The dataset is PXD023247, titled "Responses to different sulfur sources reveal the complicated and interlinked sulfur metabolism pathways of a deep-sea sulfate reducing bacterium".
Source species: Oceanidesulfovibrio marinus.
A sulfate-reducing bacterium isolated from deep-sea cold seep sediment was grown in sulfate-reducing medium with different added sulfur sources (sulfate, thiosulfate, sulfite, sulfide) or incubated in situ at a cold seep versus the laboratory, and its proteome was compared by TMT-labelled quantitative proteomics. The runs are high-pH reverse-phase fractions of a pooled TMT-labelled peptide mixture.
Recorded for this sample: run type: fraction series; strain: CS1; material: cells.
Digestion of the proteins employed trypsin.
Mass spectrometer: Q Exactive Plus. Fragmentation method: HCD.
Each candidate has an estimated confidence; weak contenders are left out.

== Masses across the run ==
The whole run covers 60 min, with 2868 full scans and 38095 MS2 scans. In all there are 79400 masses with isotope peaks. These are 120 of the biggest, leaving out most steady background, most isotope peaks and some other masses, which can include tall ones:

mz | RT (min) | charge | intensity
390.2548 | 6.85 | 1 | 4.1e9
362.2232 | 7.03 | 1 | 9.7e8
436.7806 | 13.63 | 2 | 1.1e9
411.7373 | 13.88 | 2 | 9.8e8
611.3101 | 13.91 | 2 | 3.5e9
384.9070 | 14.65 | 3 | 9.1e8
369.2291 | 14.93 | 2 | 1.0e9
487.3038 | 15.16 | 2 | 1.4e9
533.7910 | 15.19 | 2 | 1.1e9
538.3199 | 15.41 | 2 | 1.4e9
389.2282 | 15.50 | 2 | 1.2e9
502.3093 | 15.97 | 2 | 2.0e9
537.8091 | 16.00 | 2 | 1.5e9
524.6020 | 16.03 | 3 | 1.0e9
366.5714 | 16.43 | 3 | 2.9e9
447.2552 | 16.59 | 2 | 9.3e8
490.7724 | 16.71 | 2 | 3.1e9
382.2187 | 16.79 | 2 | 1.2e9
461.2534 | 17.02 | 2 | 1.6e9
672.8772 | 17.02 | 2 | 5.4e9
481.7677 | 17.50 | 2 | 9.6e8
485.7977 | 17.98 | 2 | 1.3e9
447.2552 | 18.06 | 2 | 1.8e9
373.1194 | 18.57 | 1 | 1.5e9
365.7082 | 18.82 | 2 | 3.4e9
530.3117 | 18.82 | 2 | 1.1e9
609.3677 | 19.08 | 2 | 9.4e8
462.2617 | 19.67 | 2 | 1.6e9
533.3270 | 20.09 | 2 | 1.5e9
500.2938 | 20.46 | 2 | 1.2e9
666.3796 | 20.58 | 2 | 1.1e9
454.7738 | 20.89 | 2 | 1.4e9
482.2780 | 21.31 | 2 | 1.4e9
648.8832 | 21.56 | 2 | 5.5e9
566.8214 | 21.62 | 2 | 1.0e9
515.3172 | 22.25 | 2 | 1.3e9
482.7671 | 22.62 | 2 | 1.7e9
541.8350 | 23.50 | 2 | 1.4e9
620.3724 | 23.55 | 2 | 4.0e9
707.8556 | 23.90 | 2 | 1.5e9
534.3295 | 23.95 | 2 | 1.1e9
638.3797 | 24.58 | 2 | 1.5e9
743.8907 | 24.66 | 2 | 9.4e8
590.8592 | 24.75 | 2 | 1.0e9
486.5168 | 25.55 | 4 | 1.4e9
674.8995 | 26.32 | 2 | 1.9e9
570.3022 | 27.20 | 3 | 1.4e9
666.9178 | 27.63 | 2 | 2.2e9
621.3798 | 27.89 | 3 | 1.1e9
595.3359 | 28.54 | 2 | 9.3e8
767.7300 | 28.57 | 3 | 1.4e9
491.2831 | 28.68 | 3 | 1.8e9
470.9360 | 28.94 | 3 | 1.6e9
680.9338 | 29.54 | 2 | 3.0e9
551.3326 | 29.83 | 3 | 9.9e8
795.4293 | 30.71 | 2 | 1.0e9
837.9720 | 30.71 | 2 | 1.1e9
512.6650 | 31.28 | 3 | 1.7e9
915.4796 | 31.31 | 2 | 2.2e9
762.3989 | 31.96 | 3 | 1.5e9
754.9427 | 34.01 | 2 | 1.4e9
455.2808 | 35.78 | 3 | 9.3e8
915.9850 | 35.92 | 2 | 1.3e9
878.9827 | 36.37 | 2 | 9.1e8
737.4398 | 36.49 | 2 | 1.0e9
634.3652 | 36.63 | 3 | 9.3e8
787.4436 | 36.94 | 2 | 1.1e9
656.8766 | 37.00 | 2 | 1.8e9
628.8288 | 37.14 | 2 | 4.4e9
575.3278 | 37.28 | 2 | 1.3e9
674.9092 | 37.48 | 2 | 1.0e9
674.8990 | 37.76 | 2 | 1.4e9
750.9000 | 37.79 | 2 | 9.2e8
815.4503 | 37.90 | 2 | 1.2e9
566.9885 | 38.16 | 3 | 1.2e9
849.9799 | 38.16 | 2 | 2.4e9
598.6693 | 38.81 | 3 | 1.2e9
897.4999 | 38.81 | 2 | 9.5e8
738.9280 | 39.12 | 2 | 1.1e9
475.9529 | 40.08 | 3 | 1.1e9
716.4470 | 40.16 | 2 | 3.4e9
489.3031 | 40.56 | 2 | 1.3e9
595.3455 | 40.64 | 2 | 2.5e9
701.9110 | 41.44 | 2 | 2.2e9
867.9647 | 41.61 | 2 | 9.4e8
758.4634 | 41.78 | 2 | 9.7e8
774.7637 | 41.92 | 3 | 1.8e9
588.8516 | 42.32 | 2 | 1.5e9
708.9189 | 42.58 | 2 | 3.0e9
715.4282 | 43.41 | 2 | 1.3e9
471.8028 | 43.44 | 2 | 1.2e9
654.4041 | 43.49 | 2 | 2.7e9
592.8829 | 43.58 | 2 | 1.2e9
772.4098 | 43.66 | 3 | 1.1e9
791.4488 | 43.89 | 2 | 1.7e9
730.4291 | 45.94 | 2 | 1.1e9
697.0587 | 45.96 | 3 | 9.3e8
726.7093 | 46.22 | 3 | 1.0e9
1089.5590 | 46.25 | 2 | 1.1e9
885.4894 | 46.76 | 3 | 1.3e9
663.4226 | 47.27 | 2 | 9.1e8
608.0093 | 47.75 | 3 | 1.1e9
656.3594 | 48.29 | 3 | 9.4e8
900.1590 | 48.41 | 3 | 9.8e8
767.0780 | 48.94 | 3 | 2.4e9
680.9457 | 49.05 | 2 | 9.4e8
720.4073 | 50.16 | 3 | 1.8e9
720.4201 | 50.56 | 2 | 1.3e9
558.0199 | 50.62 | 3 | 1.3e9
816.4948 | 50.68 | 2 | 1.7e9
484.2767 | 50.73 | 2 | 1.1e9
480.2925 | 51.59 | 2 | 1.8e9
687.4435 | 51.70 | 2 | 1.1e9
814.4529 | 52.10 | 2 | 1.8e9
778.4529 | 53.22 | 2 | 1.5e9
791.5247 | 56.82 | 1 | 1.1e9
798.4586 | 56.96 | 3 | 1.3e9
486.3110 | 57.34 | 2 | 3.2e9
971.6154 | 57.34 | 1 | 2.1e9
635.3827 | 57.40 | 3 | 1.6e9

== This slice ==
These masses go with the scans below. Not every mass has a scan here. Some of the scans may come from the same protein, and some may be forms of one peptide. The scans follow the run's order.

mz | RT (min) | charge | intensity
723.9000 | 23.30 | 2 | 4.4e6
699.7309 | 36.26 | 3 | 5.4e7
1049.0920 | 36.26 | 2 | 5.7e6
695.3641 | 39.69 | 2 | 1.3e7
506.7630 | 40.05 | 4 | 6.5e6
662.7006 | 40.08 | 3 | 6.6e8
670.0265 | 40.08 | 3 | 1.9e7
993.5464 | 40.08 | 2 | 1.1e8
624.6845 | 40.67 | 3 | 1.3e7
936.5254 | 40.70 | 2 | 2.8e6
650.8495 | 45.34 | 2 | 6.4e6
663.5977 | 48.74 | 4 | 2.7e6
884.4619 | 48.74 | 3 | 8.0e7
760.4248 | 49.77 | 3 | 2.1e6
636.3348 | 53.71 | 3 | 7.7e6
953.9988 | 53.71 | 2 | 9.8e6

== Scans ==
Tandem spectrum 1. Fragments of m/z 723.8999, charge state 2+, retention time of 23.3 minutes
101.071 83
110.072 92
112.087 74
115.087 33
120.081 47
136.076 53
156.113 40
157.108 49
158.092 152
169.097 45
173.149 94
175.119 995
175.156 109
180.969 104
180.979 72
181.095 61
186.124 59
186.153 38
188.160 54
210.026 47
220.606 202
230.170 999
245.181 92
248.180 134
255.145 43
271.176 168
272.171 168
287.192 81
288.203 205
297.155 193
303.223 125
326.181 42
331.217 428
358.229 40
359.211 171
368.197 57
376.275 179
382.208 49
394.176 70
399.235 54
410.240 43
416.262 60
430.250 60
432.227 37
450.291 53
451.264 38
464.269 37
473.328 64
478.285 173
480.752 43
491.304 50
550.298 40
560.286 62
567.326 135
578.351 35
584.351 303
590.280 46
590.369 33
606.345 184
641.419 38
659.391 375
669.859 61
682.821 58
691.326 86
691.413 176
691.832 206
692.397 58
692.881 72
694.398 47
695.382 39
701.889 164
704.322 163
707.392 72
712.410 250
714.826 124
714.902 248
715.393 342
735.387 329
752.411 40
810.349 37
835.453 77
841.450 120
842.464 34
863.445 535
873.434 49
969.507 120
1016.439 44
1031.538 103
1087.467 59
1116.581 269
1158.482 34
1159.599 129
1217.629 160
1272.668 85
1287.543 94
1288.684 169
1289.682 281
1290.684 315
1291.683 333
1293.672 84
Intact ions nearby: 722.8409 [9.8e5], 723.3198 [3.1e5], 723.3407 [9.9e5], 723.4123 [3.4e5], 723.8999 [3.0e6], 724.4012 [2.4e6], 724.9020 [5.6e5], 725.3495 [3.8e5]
First choice: (tmt)-TFQEQPAQLR
Estimated confidence: 0.99
Next best: n/a
From: Chorismate dehydratase (mqnA, A0ABX6NH79)
Assigned peaks: 101.07 imm Q; 112.09 imm R-NH3; 120.08 imm F; 157.11 y1-H2O; 158.09 y1-NH3; 169.10 int. PA; 175.12 y1; 230.17 whole tag; 271.18 y2-NH3; 288.20 y2; 297.16 int. QPA; 303.22 a1; 331.22 b1; 399.24 y3-NH3; 410.24 int. PAQL; 416.26 y3; 450.29 a2; 478.29 b2; 567.33 y5-NH3; 578.35 a3; 584.35 y5; 606.35 b3; 695.38 y6-NH3; 707.39 a4; 712.41 y6; 735.39 b4; 835.45 a5; 841.45 y7; 863.45 b5; 969.51 y8; 1031.54 b7; 1116.58 y9; 1159.60 b8; 1272.67 b9

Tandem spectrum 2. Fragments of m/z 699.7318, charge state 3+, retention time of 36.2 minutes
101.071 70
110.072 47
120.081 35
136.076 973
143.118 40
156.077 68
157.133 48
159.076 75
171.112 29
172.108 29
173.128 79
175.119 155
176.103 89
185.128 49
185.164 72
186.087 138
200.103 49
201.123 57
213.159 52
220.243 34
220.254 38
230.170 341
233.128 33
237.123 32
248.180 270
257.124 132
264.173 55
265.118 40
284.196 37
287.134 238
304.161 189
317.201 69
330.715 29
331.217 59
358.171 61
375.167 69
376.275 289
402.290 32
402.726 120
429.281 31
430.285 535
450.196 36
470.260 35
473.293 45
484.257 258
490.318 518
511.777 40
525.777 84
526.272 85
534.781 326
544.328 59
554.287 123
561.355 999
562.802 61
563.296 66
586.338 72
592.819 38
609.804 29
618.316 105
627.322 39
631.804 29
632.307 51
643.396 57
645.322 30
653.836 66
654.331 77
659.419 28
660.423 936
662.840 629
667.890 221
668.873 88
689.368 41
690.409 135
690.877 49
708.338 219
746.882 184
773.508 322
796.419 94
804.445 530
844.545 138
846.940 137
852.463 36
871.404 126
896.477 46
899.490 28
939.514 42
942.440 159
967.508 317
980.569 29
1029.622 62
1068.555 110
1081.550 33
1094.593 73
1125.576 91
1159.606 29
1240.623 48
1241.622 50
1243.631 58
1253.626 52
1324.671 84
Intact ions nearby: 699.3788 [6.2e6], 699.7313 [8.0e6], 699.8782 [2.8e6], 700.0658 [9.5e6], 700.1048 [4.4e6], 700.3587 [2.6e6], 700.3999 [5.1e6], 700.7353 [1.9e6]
First choice: (tmt)-TVPYNYTGQAIVANK(tmt)
Estimated confidence: 0.99
Next best: n/a
From: Amino acid ABC transporter substrate-binding protein (DQK91_17565, A0A6P1ZCS0)
Assigned peaks: 101.07 imm Q; 136.08 imm Y; 143.12 int. VA-CO; 157.13 int. AI-CO; 159.08 int. TG; 171.11 int. VA; 172.11 int. QA-CO; 185.13 int. AI; 185.16 int. IV-CO; 186.09 int. GQ; 200.10 int. QA; 213.16 int. IV; 230.17 whole tag; 237.12 int. YT-CO; 257.12 int. GQA; 265.12 int. YT; 284.20 int. AIV; 287.13 int. TGQ; 330.72 y4++; 331.22 b1; 358.17 int. TGQA; 375.17 int. PYN; 376.28 y1; 402.29 a2; 430.29 b2; 450.20 int. YTGQ; 473.29 y2-NH3; 490.32 y2; 544.33 y3-NH3; 561.36 y3; 643.40 y4-NH3; 660.42 y4; 773.51 y5; 804.45 b5; 844.55 y6; 939.51 a6; 967.51 b6; 1029.62 y8; 1068.56 b7; 1125.58 b8; 1253.63 b9; 1324.67 b10

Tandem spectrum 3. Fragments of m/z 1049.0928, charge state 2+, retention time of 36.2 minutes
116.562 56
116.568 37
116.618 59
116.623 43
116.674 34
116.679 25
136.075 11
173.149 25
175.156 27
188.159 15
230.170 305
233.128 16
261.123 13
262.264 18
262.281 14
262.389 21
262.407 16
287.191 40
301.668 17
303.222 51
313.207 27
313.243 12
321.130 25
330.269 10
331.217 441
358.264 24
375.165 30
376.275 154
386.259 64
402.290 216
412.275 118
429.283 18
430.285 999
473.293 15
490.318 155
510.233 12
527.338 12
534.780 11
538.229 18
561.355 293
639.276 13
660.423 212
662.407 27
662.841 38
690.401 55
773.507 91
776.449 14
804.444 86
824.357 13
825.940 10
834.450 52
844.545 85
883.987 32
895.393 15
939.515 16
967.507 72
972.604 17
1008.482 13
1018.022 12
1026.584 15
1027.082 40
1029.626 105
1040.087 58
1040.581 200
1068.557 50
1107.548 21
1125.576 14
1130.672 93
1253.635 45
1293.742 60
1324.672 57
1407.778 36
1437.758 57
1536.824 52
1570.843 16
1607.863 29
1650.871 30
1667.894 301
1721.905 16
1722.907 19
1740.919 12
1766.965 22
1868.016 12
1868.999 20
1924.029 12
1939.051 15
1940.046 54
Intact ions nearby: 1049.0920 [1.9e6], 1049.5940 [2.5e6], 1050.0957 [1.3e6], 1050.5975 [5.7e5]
The same neutral mass as scan 2, at another charge and at about the same time. Shared peaks include scan 2's b10, y1, y2, y3, y4, y5, y6 and y8.
First choice: (tmt)-TVPYNYTGQAIVANK(tmt)
Estimated confidence: 0.99
Next best: n/a
From: Amino acid ABC transporter substrate-binding protein (DQK91_17565, A0A6P1ZCS0)
Assigned peaks: 136.08 imm Y; 230.17 whole tag; 233.13 int. PY-CO; 261.12 int. PY; 303.22 a1; 331.22 b1; 358.26 y1-H2O; 375.17 int. PYN; 376.28 y1; 402.29 a2; 412.28 b2-H2O; 430.29 b2; 473.29 y2-NH3; 490.32 y2; 527.34 b3; 538.23 int. PYNY; 561.36 y3; 639.28 int. PYNYT; 660.42 y4; 662.41 a4; 690.40 b4; 773.51 y5; 776.45 a5; 804.44 b5; 825.94 y13-NH3++; 834.45 y13++; 844.55 y6; 883.99 y14++; 939.52 a6; 967.51 b6; 972.60 y7; 1029.63 y8; 1040.09 parent-H2O++; 1040.58 parent-NH3++; 1068.56 b7; 1125.58 b8; 1130.67 y9; 1253.64 b9; 1293.74 y10; 1324.67 b10; 1407.78 y11; 1437.76 b11; 1536.82 b12; 1570.84 y12; 1607.86 b13; 1650.87 y13-NH3; 1667.89 y13; 1721.91 b14; 1722.91 b14 13C; 1766.97 y14

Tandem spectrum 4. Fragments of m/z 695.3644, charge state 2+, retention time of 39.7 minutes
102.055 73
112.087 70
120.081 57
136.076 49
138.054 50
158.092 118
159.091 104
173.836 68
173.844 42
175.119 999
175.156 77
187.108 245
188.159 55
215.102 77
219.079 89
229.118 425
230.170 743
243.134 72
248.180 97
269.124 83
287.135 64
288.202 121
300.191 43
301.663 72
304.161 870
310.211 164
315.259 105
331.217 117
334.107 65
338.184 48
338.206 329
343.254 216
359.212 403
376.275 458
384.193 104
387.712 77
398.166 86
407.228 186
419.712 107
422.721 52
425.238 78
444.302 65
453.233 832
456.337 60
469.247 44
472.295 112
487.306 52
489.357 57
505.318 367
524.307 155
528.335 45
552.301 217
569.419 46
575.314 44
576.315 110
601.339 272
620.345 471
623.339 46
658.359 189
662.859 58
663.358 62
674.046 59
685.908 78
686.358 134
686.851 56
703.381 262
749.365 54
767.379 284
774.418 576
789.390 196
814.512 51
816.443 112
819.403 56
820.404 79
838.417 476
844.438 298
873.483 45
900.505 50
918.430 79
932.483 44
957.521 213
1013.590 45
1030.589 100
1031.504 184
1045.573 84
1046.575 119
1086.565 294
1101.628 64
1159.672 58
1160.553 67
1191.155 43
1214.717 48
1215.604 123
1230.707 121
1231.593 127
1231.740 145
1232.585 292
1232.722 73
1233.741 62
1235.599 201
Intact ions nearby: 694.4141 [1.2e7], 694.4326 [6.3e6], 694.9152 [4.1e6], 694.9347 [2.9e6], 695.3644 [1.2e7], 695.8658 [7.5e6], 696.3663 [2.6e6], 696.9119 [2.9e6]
First choice: (tmt)-ELEGWLQ(deam)ER
Estimated confidence: 0.99
Next best: n/a
From: Amino acid ABC transporter substrate-binding protein (DQK91_17565, A0A6P1ZCS0)
Assigned peaks: 102.06 imm E; 112.09 imm R-NH3; 158.09 y1-NH3; 159.09 imm W; 175.12 y1; 230.17 whole tag; 287.14 y2-NH3; 304.16 y2; 331.22 a1; 359.21 b1; 444.30 a2; 472.30 b2; 601.34 b3; 658.36 b4; 686.36 parent-H2O++; 686.85 parent-NH3++; 789.39 y6; 816.44 a5; 844.44 b5; 918.43 y7; 957.52 b6; 1031.50 y8; 1086.57 b7; 1215.60 b8

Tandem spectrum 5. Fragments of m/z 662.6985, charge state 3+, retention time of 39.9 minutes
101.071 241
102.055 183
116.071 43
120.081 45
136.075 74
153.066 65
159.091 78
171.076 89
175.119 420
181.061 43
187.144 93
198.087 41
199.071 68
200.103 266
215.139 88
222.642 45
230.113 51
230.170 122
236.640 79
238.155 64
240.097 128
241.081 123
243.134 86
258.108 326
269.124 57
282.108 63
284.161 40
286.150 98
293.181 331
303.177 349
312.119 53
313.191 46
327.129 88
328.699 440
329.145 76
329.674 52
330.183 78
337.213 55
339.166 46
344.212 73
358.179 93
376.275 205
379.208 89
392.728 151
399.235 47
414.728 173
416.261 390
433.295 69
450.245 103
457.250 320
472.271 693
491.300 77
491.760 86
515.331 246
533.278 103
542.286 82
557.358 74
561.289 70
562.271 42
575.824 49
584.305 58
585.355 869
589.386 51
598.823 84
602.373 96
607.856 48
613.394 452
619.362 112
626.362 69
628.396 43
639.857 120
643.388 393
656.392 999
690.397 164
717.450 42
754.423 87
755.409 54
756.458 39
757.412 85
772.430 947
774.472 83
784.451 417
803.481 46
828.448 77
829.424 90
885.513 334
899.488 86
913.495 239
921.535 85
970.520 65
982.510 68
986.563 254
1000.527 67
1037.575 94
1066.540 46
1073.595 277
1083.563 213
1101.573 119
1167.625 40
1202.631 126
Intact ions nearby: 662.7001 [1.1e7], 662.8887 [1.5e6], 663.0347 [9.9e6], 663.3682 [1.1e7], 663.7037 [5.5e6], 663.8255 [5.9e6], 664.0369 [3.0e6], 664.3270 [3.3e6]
First choice: (tmt)-NQLAQESTIEQVLQR
Estimated confidence: 0.99
Next best: n/a
From: Amino acid ABC transporter substrate-binding protein (DQK91_17565, A0A6P1ZCS0)
Assigned peaks: 101.07 imm Q; 102.06 imm E; 175.12 y1; 187.14 int. TI-CO; 200.10 int. AQ; 215.14 int. TI; 230.11 int. QE-CO; 230.17 whole tag; 240.10 int. QE-H2O; 243.13 int. IE; 258.11 int. QE; 286.15 y2-NH3; 303.18 y2; 329.15 int. AQE; 344.21 b1; 399.24 y3-NH3; 416.26 y3; 472.27 b2; 515.33 y4; 557.36 a3; 585.36 b3; 626.36 y5-NH3; 628.40 a4; 643.39 y5; 656.39 b4; 754.42 y6-H2O; 755.41 y6-NH3; 756.46 a5; 772.43 y6; 784.45 b5; 885.51 y7; 913.50 b6; 982.51 b7-H2O; 986.56 y8; 1000.53 b7; 1073.60 y9; 1083.56 b8-H2O; 1101.57 b8; 1202.63 y10

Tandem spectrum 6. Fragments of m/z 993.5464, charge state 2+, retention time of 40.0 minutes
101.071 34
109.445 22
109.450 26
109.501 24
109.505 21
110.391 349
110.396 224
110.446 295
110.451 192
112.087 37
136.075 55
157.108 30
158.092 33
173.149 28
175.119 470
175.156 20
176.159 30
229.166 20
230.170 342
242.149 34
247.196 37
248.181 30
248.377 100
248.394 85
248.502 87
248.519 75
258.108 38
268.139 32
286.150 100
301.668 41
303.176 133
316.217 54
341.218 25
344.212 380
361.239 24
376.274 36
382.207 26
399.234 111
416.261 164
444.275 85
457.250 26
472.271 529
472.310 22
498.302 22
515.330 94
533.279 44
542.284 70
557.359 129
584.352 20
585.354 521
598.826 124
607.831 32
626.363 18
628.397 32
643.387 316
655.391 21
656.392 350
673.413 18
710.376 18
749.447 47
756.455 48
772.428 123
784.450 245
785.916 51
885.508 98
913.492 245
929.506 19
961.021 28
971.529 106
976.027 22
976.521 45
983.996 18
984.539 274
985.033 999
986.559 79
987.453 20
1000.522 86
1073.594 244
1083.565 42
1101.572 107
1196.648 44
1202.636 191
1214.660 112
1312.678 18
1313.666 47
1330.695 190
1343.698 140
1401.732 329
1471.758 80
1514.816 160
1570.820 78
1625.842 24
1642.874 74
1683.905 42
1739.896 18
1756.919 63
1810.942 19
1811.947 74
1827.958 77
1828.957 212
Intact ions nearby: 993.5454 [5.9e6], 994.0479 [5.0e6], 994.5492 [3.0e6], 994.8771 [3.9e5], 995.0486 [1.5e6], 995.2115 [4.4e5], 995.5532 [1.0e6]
Same neutral mass as scan 5, in a different charge state and at about the same time. Shared peaks include that scan's y3, y4, y5, y6, y7, y8, y9 and y10.
First choice: (tmt)-NQLAQESTIEQVLQR
Estimated confidence: 0.99
Next best: n/a
From: Amino acid ABC transporter substrate-binding protein (DQK91_17565, A0A6P1ZCS0)
Assigned peaks: 101.07 imm Q; 112.09 imm R-NH3; 157.11 y1-H2O; 158.09 y1-NH3; 175.12 y1; 230.17 whole tag; 242.15 int. QL; 258.11 int. QE; 286.15 y2-NH3; 303.18 y2; 316.22 a1; 341.22 int. QVL; 344.21 b1; 399.23 y3-NH3; 416.26 y3; 444.28 a2; 472.27 b2; 498.30 y4-NH3; 515.33 y4; 557.36 a3; 585.35 b3; 626.36 y5-NH3; 628.40 a4; 643.39 y5; 656.39 b4; 756.46 a5; 772.43 y6; 784.45 b5; 885.51 y7; 913.49 b6; 984.54 parent-H2O++; 985.03 parent-NH3++; 986.56 y8; 1000.52 b7; 1073.59 y9; 1083.57 b8-H2O; 1101.57 b8; 1196.65 b9-H2O; 1202.64 y10; 1214.66 b9; 1312.68 y11-H2O; 1313.67 y11-NH3; 1330.70 y11; 1343.70 b10; 1401.73 y12; 1471.76 b11; 1514.82 y13; 1570.82 b12; 1625.84 y14-NH3; 1642.87 y14; 1683.91 b13

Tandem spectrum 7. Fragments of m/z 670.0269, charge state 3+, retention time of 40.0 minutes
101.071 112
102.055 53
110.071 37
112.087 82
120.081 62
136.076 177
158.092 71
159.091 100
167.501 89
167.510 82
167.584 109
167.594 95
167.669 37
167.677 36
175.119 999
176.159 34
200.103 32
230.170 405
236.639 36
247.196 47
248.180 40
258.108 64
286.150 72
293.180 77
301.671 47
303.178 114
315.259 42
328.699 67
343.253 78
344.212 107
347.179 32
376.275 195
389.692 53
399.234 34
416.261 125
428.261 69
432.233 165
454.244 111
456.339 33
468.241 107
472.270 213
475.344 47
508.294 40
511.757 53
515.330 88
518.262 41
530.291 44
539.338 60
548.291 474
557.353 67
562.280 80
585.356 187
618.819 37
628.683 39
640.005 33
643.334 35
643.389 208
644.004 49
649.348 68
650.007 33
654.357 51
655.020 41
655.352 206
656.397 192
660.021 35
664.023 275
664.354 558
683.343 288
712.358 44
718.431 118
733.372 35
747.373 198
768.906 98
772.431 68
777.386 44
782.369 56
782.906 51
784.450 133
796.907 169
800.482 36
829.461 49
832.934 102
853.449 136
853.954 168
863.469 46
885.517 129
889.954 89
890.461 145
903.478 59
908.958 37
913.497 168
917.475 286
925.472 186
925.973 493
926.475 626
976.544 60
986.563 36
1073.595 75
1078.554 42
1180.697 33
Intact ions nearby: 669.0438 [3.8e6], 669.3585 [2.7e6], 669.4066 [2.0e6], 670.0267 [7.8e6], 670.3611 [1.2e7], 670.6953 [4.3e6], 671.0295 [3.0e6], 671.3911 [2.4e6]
Against scan 6, the neutral mass is about 21.98 Da heavier. Recurring here: that scan's y2, y3, y4, y5, y6, y7, y8 and y9.
First choice: (tmt)-NQLAQESTIEQVLQR with a sodium ion in place of a proton (+21.982 Da) (unlocalised)
Estimated confidence: 0.90
Next best: n/a
From: Amino acid ABC transporter substrate-binding protein (DQK91_17565, A0A6P1ZCS0)
Assigned peaks: 101.07 imm Q; 102.06 imm E; 112.09 imm R-NH3; 158.09 y1-NH3; 175.12 y1; 230.17 whole tag; 286.15 y2-NH3; 303.18 y2; 344.21 b1; 399.23 y3-NH3; 416.26 y3; 472.27 b2; 515.33 y4; 585.36 b3; 643.39 y5; 656.40 b4; 664.02 parent-H2O+++; 664.35 parent-NH3+++; 712.36 y12++; 768.91 y13++; 772.43 y6; 784.45 b5; 832.93 y14++; 885.52 y7; 986.56 y8; 1073.60 y9

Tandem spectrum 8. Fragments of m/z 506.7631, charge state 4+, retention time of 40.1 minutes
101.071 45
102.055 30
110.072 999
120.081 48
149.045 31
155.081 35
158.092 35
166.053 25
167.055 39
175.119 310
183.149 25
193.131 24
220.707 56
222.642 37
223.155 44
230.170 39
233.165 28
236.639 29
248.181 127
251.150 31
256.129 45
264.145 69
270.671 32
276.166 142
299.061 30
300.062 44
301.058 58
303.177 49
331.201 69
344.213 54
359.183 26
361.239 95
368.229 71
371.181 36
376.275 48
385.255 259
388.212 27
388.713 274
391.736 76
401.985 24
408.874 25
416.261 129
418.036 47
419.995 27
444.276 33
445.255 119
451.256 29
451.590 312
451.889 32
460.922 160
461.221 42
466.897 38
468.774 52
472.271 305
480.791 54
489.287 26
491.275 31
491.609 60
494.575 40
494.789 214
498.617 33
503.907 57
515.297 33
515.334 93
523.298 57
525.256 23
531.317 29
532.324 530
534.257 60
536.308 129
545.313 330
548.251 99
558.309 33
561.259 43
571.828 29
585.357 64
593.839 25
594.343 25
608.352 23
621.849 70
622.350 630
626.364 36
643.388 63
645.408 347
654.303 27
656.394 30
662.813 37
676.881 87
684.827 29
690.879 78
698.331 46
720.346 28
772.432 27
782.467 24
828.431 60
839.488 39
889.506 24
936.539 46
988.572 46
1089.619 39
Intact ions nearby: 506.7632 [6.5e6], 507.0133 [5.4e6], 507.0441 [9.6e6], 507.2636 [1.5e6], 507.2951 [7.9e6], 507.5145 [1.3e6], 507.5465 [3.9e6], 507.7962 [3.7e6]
First choice: (tmt)-NQLAQESTIEQVLQR plus a calcium ion in place of two protons (+37.947 Da), site not determined
Estimated confidence: 0.40
Next best: n/a
From: Amino acid ABC transporter substrate-binding protein (DQK91_17565, A0A6P1ZCS0), if the peptide is right
Assigned peaks: 101.07 imm Q; 102.06 imm E; 158.09 y1-NH3; 175.12 y1; 230.17 whole tag; 303.18 y2; 344.21 b1; 416.26 y3; 444.28 a2; 472.27 b2; 515.33 y4; 585.36 b3; 626.36 y5-NH3; 643.39 y5; 656.39 b4; 684.83 y11++; 720.35 y12++; 772.43 y6

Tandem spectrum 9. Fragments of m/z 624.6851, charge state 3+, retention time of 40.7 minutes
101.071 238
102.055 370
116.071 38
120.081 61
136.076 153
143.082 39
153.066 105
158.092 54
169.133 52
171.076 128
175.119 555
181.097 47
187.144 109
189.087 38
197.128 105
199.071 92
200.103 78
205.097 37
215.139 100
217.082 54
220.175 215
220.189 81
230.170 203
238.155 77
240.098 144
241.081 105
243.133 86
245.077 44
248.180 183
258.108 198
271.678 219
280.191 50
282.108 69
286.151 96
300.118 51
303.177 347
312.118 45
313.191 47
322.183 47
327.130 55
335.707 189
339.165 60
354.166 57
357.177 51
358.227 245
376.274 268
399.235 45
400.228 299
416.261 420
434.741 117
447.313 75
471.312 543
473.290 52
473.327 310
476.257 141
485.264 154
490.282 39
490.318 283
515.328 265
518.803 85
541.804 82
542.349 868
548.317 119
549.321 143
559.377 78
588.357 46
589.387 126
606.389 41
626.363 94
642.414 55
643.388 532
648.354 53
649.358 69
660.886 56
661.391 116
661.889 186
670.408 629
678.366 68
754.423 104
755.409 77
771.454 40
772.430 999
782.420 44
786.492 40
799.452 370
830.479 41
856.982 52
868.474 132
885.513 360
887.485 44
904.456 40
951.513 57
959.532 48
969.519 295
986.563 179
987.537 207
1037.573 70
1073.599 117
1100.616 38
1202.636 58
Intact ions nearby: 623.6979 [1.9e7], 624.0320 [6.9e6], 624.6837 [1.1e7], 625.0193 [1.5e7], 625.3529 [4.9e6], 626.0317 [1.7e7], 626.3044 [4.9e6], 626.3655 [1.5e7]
Against scan 5, the neutral mass is about 114.04 Da lighter. Recurring here: scan 5's y3, y4, y5, y6, y7, y8, y9 and y10. Shifted by that mass: that scan's b2 to 358.23 (b1 here), b3 to 471.31 (b2 here), b4 to 542.35 (b3 here), b5 to 670.41 (b4 here), b6 to 799.45 (b5 here).
First choice: (tmt)-QLAQESTIEQVLQR
Estimated confidence: 0.99
Next best: n/a
From: Amino acid ABC transporter substrate-binding protein (DQK91_17565, A0A6P1ZCS0)
Assigned peaks: 101.07 imm Q; 102.06 imm E; 158.09 y1-NH3; 171.08 int. ST-H2O; 175.12 y1; 187.14 int. TI-CO; 189.09 int. ST; 197.13 int. TI-H2O; 199.07 int. ES-H2O; 200.10 int. AQ; 215.14 int. TI; 217.08 int. ES; 230.17 whole tag; 240.10 int. QE-H2O; 243.13 int. IE; 258.11 int. QE; 286.15 y2-NH3; 303.18 y2; 339.17 int. EQV-H2O; 357.18 int. EQV; 358.23 b1; 399.24 y3-NH3; 416.26 y3; 471.31 b2; 515.33 y4; 542.35 b3; 626.36 y5-NH3; 642.41 a4; 643.39 y5; 670.41 b4; 754.42 y6-H2O; 755.41 y6-NH3; 771.45 a5; 772.43 y6; 782.42 b5-NH3; 799.45 b5; 868.47 b6-H2O; 885.51 y7; 959.53 a7; 969.52 b7-H2O; 986.56 y8; 987.54 b7; 1073.60 y9; 1100.62 b8; 1202.64 y10

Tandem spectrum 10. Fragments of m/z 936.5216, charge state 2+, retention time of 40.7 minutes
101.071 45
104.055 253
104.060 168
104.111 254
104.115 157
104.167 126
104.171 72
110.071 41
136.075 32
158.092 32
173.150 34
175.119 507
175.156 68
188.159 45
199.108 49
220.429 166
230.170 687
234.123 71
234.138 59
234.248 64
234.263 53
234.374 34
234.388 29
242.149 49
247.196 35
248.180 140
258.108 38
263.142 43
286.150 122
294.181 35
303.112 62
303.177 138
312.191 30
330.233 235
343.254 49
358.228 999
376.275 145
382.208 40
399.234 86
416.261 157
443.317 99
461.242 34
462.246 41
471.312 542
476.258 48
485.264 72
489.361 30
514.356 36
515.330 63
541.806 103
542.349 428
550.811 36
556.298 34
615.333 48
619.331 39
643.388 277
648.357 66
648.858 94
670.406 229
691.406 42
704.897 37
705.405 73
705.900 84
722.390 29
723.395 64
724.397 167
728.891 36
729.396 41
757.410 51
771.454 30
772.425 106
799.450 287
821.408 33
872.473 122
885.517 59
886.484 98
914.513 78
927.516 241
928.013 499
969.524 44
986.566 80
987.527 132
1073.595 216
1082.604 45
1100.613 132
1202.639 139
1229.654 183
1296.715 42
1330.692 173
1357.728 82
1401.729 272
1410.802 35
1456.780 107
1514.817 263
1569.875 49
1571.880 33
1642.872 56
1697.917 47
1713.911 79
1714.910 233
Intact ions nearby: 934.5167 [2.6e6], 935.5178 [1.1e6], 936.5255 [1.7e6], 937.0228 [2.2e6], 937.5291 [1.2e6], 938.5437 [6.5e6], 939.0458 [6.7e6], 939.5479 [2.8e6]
The same neutral mass as scan 9, at another charge and at about the same time. Recurring here: that scan's y3, y4, y5, y6, y7, y8, y9 and y10.
First choice: (tmt)-QLAQESTIEQVLQR
Estimated confidence: 0.99
Next best: n/a
From: Amino acid ABC transporter substrate-binding protein (DQK91_17565, A0A6P1ZCS0)
Assigned peaks: 101.07 imm Q; 158.09 y1-NH3; 175.12 y1; 230.17 whole tag; 242.15 int. LQ; 258.11 int. QE; 286.15 y2-NH3; 303.18 y2; 330.23 a1; 358.23 b1; 399.23 y3-NH3; 416.26 y3; 443.32 a2; 471.31 b2; 514.36 a3; 515.33 y4; 542.35 b3; 643.39 y5; 670.41 b4; 771.45 a5; 772.43 y6; 799.45 b5; 885.52 y7; 886.48 b6; 927.52 parent-H2O++; 928.01 parent-NH3++; 969.52 b7-H2O; 986.57 y8; 987.53 b7; 1073.60 y9; 1082.60 b8-H2O; 1100.61 b8; 1202.64 y10; 1229.65 b9; 1330.69 y11; 1401.73 y12; 1456.78 b11; 1514.82 y13; 1569.88 b12; 1697.92 b13

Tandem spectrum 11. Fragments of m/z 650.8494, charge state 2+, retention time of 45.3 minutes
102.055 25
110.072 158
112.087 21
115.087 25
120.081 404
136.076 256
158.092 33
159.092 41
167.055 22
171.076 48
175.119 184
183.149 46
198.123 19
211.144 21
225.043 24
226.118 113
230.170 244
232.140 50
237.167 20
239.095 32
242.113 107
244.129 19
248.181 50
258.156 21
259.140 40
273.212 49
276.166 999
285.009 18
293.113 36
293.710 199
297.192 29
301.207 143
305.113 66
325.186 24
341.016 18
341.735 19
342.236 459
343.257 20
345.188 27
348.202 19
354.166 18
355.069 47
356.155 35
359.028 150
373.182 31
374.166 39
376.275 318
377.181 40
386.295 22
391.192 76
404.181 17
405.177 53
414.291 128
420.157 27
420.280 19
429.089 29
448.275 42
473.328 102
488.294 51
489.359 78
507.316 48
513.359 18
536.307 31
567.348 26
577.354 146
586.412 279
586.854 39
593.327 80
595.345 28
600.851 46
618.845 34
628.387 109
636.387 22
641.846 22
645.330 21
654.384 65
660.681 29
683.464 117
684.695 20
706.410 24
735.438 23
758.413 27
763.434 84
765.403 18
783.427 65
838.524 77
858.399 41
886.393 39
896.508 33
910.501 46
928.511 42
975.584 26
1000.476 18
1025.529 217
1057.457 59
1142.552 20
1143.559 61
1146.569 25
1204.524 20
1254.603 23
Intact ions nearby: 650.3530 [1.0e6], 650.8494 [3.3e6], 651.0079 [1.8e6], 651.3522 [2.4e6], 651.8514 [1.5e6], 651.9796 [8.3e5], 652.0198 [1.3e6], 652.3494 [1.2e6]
First choice: (tmt)-ALYWFN(deam)TR
Estimated confidence: 0.99
Next best: n/a
From: Amino acid ABC transporter substrate-binding protein (DQK91_17565, A0A6P1ZCS0)
Assigned peaks: 112.09 imm R-NH3; 120.08 imm F; 136.08 imm Y; 158.09 y1-NH3; 159.09 imm W; 175.12 y1; 230.17 whole tag; 258.16 y2-H2O; 259.14 y2-NH3; 273.21 a1; 276.17 y2; 301.21 b1; 373.18 y3-H2O; 374.17 y3-NH3; 386.30 a2; 391.19 y3; 414.29 b2; 577.35 b3; 641.85 parent-H2O++; 735.44 a4; 763.43 b4; 910.50 b5; 1025.53 b6

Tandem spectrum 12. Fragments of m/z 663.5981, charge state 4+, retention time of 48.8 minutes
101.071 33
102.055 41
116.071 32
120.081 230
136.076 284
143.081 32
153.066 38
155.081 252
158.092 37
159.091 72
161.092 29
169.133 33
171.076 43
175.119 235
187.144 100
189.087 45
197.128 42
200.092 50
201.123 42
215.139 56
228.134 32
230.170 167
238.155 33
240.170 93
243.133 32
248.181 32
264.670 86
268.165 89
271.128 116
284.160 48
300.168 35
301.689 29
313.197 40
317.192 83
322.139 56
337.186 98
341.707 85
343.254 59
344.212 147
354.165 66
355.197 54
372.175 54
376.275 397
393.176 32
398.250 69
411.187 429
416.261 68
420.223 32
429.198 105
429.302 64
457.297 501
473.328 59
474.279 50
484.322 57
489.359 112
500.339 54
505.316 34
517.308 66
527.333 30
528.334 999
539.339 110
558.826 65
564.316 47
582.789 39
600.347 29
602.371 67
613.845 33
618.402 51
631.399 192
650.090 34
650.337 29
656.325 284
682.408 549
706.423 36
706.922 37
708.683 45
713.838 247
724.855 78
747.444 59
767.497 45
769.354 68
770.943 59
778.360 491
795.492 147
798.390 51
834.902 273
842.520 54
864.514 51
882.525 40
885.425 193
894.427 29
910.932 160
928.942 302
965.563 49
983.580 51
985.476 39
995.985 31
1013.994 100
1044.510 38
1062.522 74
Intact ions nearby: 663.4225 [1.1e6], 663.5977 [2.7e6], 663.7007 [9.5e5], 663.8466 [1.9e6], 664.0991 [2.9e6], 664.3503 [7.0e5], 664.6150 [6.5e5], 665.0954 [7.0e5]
First choice: (tmt)-NLAPGLSTLEDFNRDDFTVAAR
Estimated confidence: 0.99
Next best: n/a
From: Amino acid ABC transporter substrate-binding protein (DQK91_17565, A0A6P1ZCS0)
Assigned peaks: 102.06 imm E; 120.08 imm F; 143.08 int. AA; 155.08 int. PG; 158.09 y1-NH3; 161.09 int. ST-CO; 171.08 int. ST-H2O; 175.12 y1; 187.14 int. TL-CO; 189.09 int. ST; 197.13 int. TL-H2O; 201.12 int. LS; 215.14 int. TL; 230.17 whole tag; 243.13 int. LE; 268.17 int. PGL; 300.17 y3-NH3; 317.19 y3; 344.21 b1; 355.20 int. PGLS; 398.25 y4-H2O; 416.26 y4; 429.30 a2; 457.30 b2; 500.34 a3; 517.31 y5; 528.33 b3; 582.79 y10++; 656.33 y11++; 682.41 b5; 708.68 y19+++; 713.84 y12++; 767.50 a6; 769.35 y13-H2O++; 778.36 y13++; 795.49 b6; 834.90 y14++; 864.51 b7-H2O; 882.53 b7; 885.43 y15++; 894.43 y8; 928.94 y16++; 965.56 b8-H2O; 983.58 b8; 985.48 y17++; 1013.99 y18++; 1062.52 y19++

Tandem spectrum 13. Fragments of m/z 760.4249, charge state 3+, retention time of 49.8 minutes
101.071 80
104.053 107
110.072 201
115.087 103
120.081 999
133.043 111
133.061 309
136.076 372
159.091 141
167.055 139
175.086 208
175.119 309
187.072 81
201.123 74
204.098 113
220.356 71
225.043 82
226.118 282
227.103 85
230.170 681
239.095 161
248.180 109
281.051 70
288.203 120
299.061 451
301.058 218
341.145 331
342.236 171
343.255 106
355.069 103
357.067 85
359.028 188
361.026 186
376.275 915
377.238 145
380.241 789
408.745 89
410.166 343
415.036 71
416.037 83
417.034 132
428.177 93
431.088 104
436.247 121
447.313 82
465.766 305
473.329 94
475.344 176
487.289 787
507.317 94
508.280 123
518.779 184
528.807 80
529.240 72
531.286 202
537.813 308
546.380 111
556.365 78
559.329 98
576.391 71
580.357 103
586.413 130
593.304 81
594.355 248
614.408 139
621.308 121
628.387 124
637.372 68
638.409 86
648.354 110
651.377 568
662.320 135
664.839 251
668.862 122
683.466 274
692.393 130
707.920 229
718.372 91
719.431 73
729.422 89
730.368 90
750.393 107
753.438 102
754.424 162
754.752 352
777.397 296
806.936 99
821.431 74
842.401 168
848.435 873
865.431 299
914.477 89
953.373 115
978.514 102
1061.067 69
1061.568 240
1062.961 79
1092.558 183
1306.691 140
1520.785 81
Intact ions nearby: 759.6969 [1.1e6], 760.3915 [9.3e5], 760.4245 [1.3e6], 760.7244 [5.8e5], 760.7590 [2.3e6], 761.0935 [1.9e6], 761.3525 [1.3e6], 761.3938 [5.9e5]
First choice: (tmt)-K(tmt)GDVDTLNIFNNW(ox)IR
Estimated confidence: 0.70
Next best: n/a
From: Amino acid ABC transporter substrate-binding protein (DQK91_17565, A0A6P1ZCS0), if the peptide is right
Assigned peaks: 120.08 imm F; 159.09 imm W; 175.12 y1; 230.17 whole tag; 288.20 y2; 380.24 b3++; 487.29 b5++; 528.81 b6-H2O++; 537.81 b6++; 594.36 b7++; 651.38 b8++; 707.92 b9++; 754.42 parent-H2O+++; 754.75 parent-NH3+++; 865.43 y6; 978.51 y7; 1092.56 y8; 1306.69 y10; 1520.79 y12

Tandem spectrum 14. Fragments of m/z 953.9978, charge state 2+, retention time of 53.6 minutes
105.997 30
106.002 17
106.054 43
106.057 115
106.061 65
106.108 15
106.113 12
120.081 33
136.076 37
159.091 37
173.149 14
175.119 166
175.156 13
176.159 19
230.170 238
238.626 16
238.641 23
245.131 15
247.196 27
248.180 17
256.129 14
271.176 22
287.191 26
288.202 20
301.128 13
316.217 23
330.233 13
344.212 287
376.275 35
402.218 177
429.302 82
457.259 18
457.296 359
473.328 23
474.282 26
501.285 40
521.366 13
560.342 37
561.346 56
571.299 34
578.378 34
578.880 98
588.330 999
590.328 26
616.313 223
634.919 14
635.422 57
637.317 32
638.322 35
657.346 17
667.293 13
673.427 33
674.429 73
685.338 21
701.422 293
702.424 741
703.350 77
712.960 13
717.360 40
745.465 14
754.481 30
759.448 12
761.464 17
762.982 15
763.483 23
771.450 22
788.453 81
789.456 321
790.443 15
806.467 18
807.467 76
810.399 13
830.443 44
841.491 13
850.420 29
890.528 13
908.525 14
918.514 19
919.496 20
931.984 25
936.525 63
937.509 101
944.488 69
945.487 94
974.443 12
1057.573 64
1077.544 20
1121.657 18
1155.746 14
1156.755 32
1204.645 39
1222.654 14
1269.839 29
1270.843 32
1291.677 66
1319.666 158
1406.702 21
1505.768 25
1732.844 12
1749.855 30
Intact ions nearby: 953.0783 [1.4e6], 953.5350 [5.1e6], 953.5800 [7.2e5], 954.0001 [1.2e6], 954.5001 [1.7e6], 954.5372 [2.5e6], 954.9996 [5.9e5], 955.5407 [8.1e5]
First choice: (tmt)-GDVDTLNIFN(deam)NWIR
Estimated confidence: 0.99
Next best: n/a
From: Amino acid ABC transporter substrate-binding protein (DQK91_17565, A0A6P1ZCS0)
Assigned peaks: 120.08 imm F; 159.09 imm W; 175.12 y1; 230.17 whole tag; 271.18 y2-NH3; 287.19 b1; 288.20 y2; 402.22 b2; 457.26 y3-NH3; 474.28 y3; 501.29 b3; 571.30 y4-NH3; 588.33 y4; 616.31 b4; 703.35 y5; 717.36 b5; 830.44 b6; 850.42 y6; 944.49 b7; 945.49 parent-NH3++; 1057.57 b8; 1077.54 y8; 1204.65 b9; 1291.68 y10; 1319.67 b10; 1406.70 y11; 1505.77 y12

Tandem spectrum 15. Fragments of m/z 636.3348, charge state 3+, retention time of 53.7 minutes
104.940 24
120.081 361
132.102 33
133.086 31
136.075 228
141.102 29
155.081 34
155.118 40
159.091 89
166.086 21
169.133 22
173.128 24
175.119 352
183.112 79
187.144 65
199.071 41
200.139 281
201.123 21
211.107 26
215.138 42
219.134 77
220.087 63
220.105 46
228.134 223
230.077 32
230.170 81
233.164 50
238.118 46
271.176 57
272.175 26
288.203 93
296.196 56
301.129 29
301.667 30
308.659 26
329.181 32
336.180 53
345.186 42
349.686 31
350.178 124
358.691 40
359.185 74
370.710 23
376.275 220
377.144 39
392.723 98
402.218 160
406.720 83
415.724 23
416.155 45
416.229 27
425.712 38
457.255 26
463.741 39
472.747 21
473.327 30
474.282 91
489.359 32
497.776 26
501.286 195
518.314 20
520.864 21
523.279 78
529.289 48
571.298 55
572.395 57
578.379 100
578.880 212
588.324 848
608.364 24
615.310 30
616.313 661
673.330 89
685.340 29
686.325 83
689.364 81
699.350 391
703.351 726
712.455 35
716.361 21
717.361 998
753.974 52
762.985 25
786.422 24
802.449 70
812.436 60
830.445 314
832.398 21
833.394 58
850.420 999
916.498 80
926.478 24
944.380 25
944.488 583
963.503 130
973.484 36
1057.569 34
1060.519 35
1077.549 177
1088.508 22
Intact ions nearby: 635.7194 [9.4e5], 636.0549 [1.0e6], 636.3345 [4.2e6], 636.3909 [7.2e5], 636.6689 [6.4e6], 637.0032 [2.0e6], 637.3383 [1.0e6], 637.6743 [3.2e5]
Same neutral mass as scan 14, at another charge and at about the same time. Recurring here: that scan's b8, y1, y2, y3, y4, y5, y6 and y8.
First choice: (tmt)-GDVDTLNIFN(deam)NWIR
Estimated confidence: 0.99
Next best: n/a
From: Amino acid ABC transporter substrate-binding protein (DQK91_17565, A0A6P1ZCS0)
Assigned peaks: 120.08 imm F; 159.09 imm W; 175.12 y1; 187.14 int. TL-CO; 200.14 int. LN-CO; 215.14 int. TL; 228.13 int. LN; 230.08 int. N(deam)N; 230.17 whole tag; 271.18 y2-NH3; 288.20 y2; 301.13 int. NW; 329.18 int. TLN; 377.14 int. FN(deam)N; 402.22 b2; 416.16 int. N(deam)NW; 425.71 y6++; 457.26 y3-NH3; 474.28 y3; 501.29 b3; 571.30 y4-NH3; 588.32 y4; 616.31 b4; 686.33 y5-NH3; 689.36 a5; 699.35 b5-H2O; 703.35 y5; 717.36 b5; 802.45 a6; 812.44 b6-H2O; 830.45 b6; 833.39 y6-NH3; 850.42 y6; 916.50 a7; 926.48 b7-H2O; 944.49 b7; 963.50 y7; 1057.57 b8; 1060.52 y8-NH3; 1077.55 y8

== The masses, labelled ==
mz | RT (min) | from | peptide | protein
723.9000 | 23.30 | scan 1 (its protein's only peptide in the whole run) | (tmt)-TFQEQPAQLR | mqnA (rests on one peptide)
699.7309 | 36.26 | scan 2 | (tmt)-TVPYNYTGQAIVANK(tmt) | Amino acid ABC transporter substrate-binding protein (A0A6P1ZCS0)
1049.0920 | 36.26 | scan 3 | (tmt)-TVPYNYTGQAIVANK(tmt) | Amino acid ABC transporter substrate-binding protein (A0A6P1ZCS0)
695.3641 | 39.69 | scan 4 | (tmt)-ELEGWLQ(deam)ER | Amino acid ABC transporter substrate-binding protein (A0A6P1ZCS0)
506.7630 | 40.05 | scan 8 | (tmt)-NQLAQESTIEQVLQR with a calcium ion in place of two protons (+37.947 Da) (unlocalised) (only a guess) | Amino acid ABC transporter substrate-binding protein (A0A6P1ZCS0), if the peptide is right
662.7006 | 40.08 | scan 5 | (tmt)-NQLAQESTIEQVLQR | Amino acid ABC transporter substrate-binding protein (A0A6P1ZCS0)
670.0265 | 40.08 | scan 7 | (tmt)-NQLAQESTIEQVLQR with a sodium ion in place of a proton (+21.982 Da); the site is not settled | Amino acid ABC transporter substrate-binding protein (A0A6P1ZCS0)
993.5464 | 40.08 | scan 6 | (tmt)-NQLAQESTIEQVLQR | Amino acid ABC transporter substrate-binding protein (A0A6P1ZCS0)
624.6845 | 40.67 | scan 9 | (tmt)-QLAQESTIEQVLQR | Amino acid ABC transporter substrate-binding protein (A0A6P1ZCS0)
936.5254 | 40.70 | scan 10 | (tmt)-QLAQESTIEQVLQR | Amino acid ABC transporter substrate-binding protein (A0A6P1ZCS0)
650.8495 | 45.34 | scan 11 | (tmt)-ALYWFN(deam)TR | Amino acid ABC transporter substrate-binding protein (A0A6P1ZCS0)
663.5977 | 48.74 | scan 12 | (tmt)-NLAPGLSTLEDFNRDDFTVAAR | Amino acid ABC transporter substrate-binding protein (A0A6P1ZCS0)
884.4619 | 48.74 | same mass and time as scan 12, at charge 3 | (tmt)-NLAPGLSTLEDFNRDDFTVAAR | Amino acid ABC transporter substrate-binding protein (A0A6P1ZCS0)
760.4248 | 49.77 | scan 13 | (tmt)-K(tmt)GDVDTLNIFNNW(ox)IR (uncertain) | Amino acid ABC transporter substrate-binding protein (A0A6P1ZCS0), if the peptide is right
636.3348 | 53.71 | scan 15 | (tmt)-GDVDTLNIFN(deam)NWIR | Amino acid ABC transporter substrate-binding protein (A0A6P1ZCS0)
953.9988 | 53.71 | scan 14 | (tmt)-GDVDTLNIFN(deam)NWIR | Amino acid ABC transporter substrate-binding protein (A0A6P1ZCS0)

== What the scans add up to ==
- Scans 2, 3, 4, 5, 6, 7, 9, 10, 11, 12, 14 and 15: 7 peptides of Amino acid ABC transporter substrate-binding protein (DQK91_17565, A0A6P1ZCS0). These scans cover residues 31-45, 125-161, 238-251 and 254-270 of its 277 residues. Scans 8 and 13 may belong here too.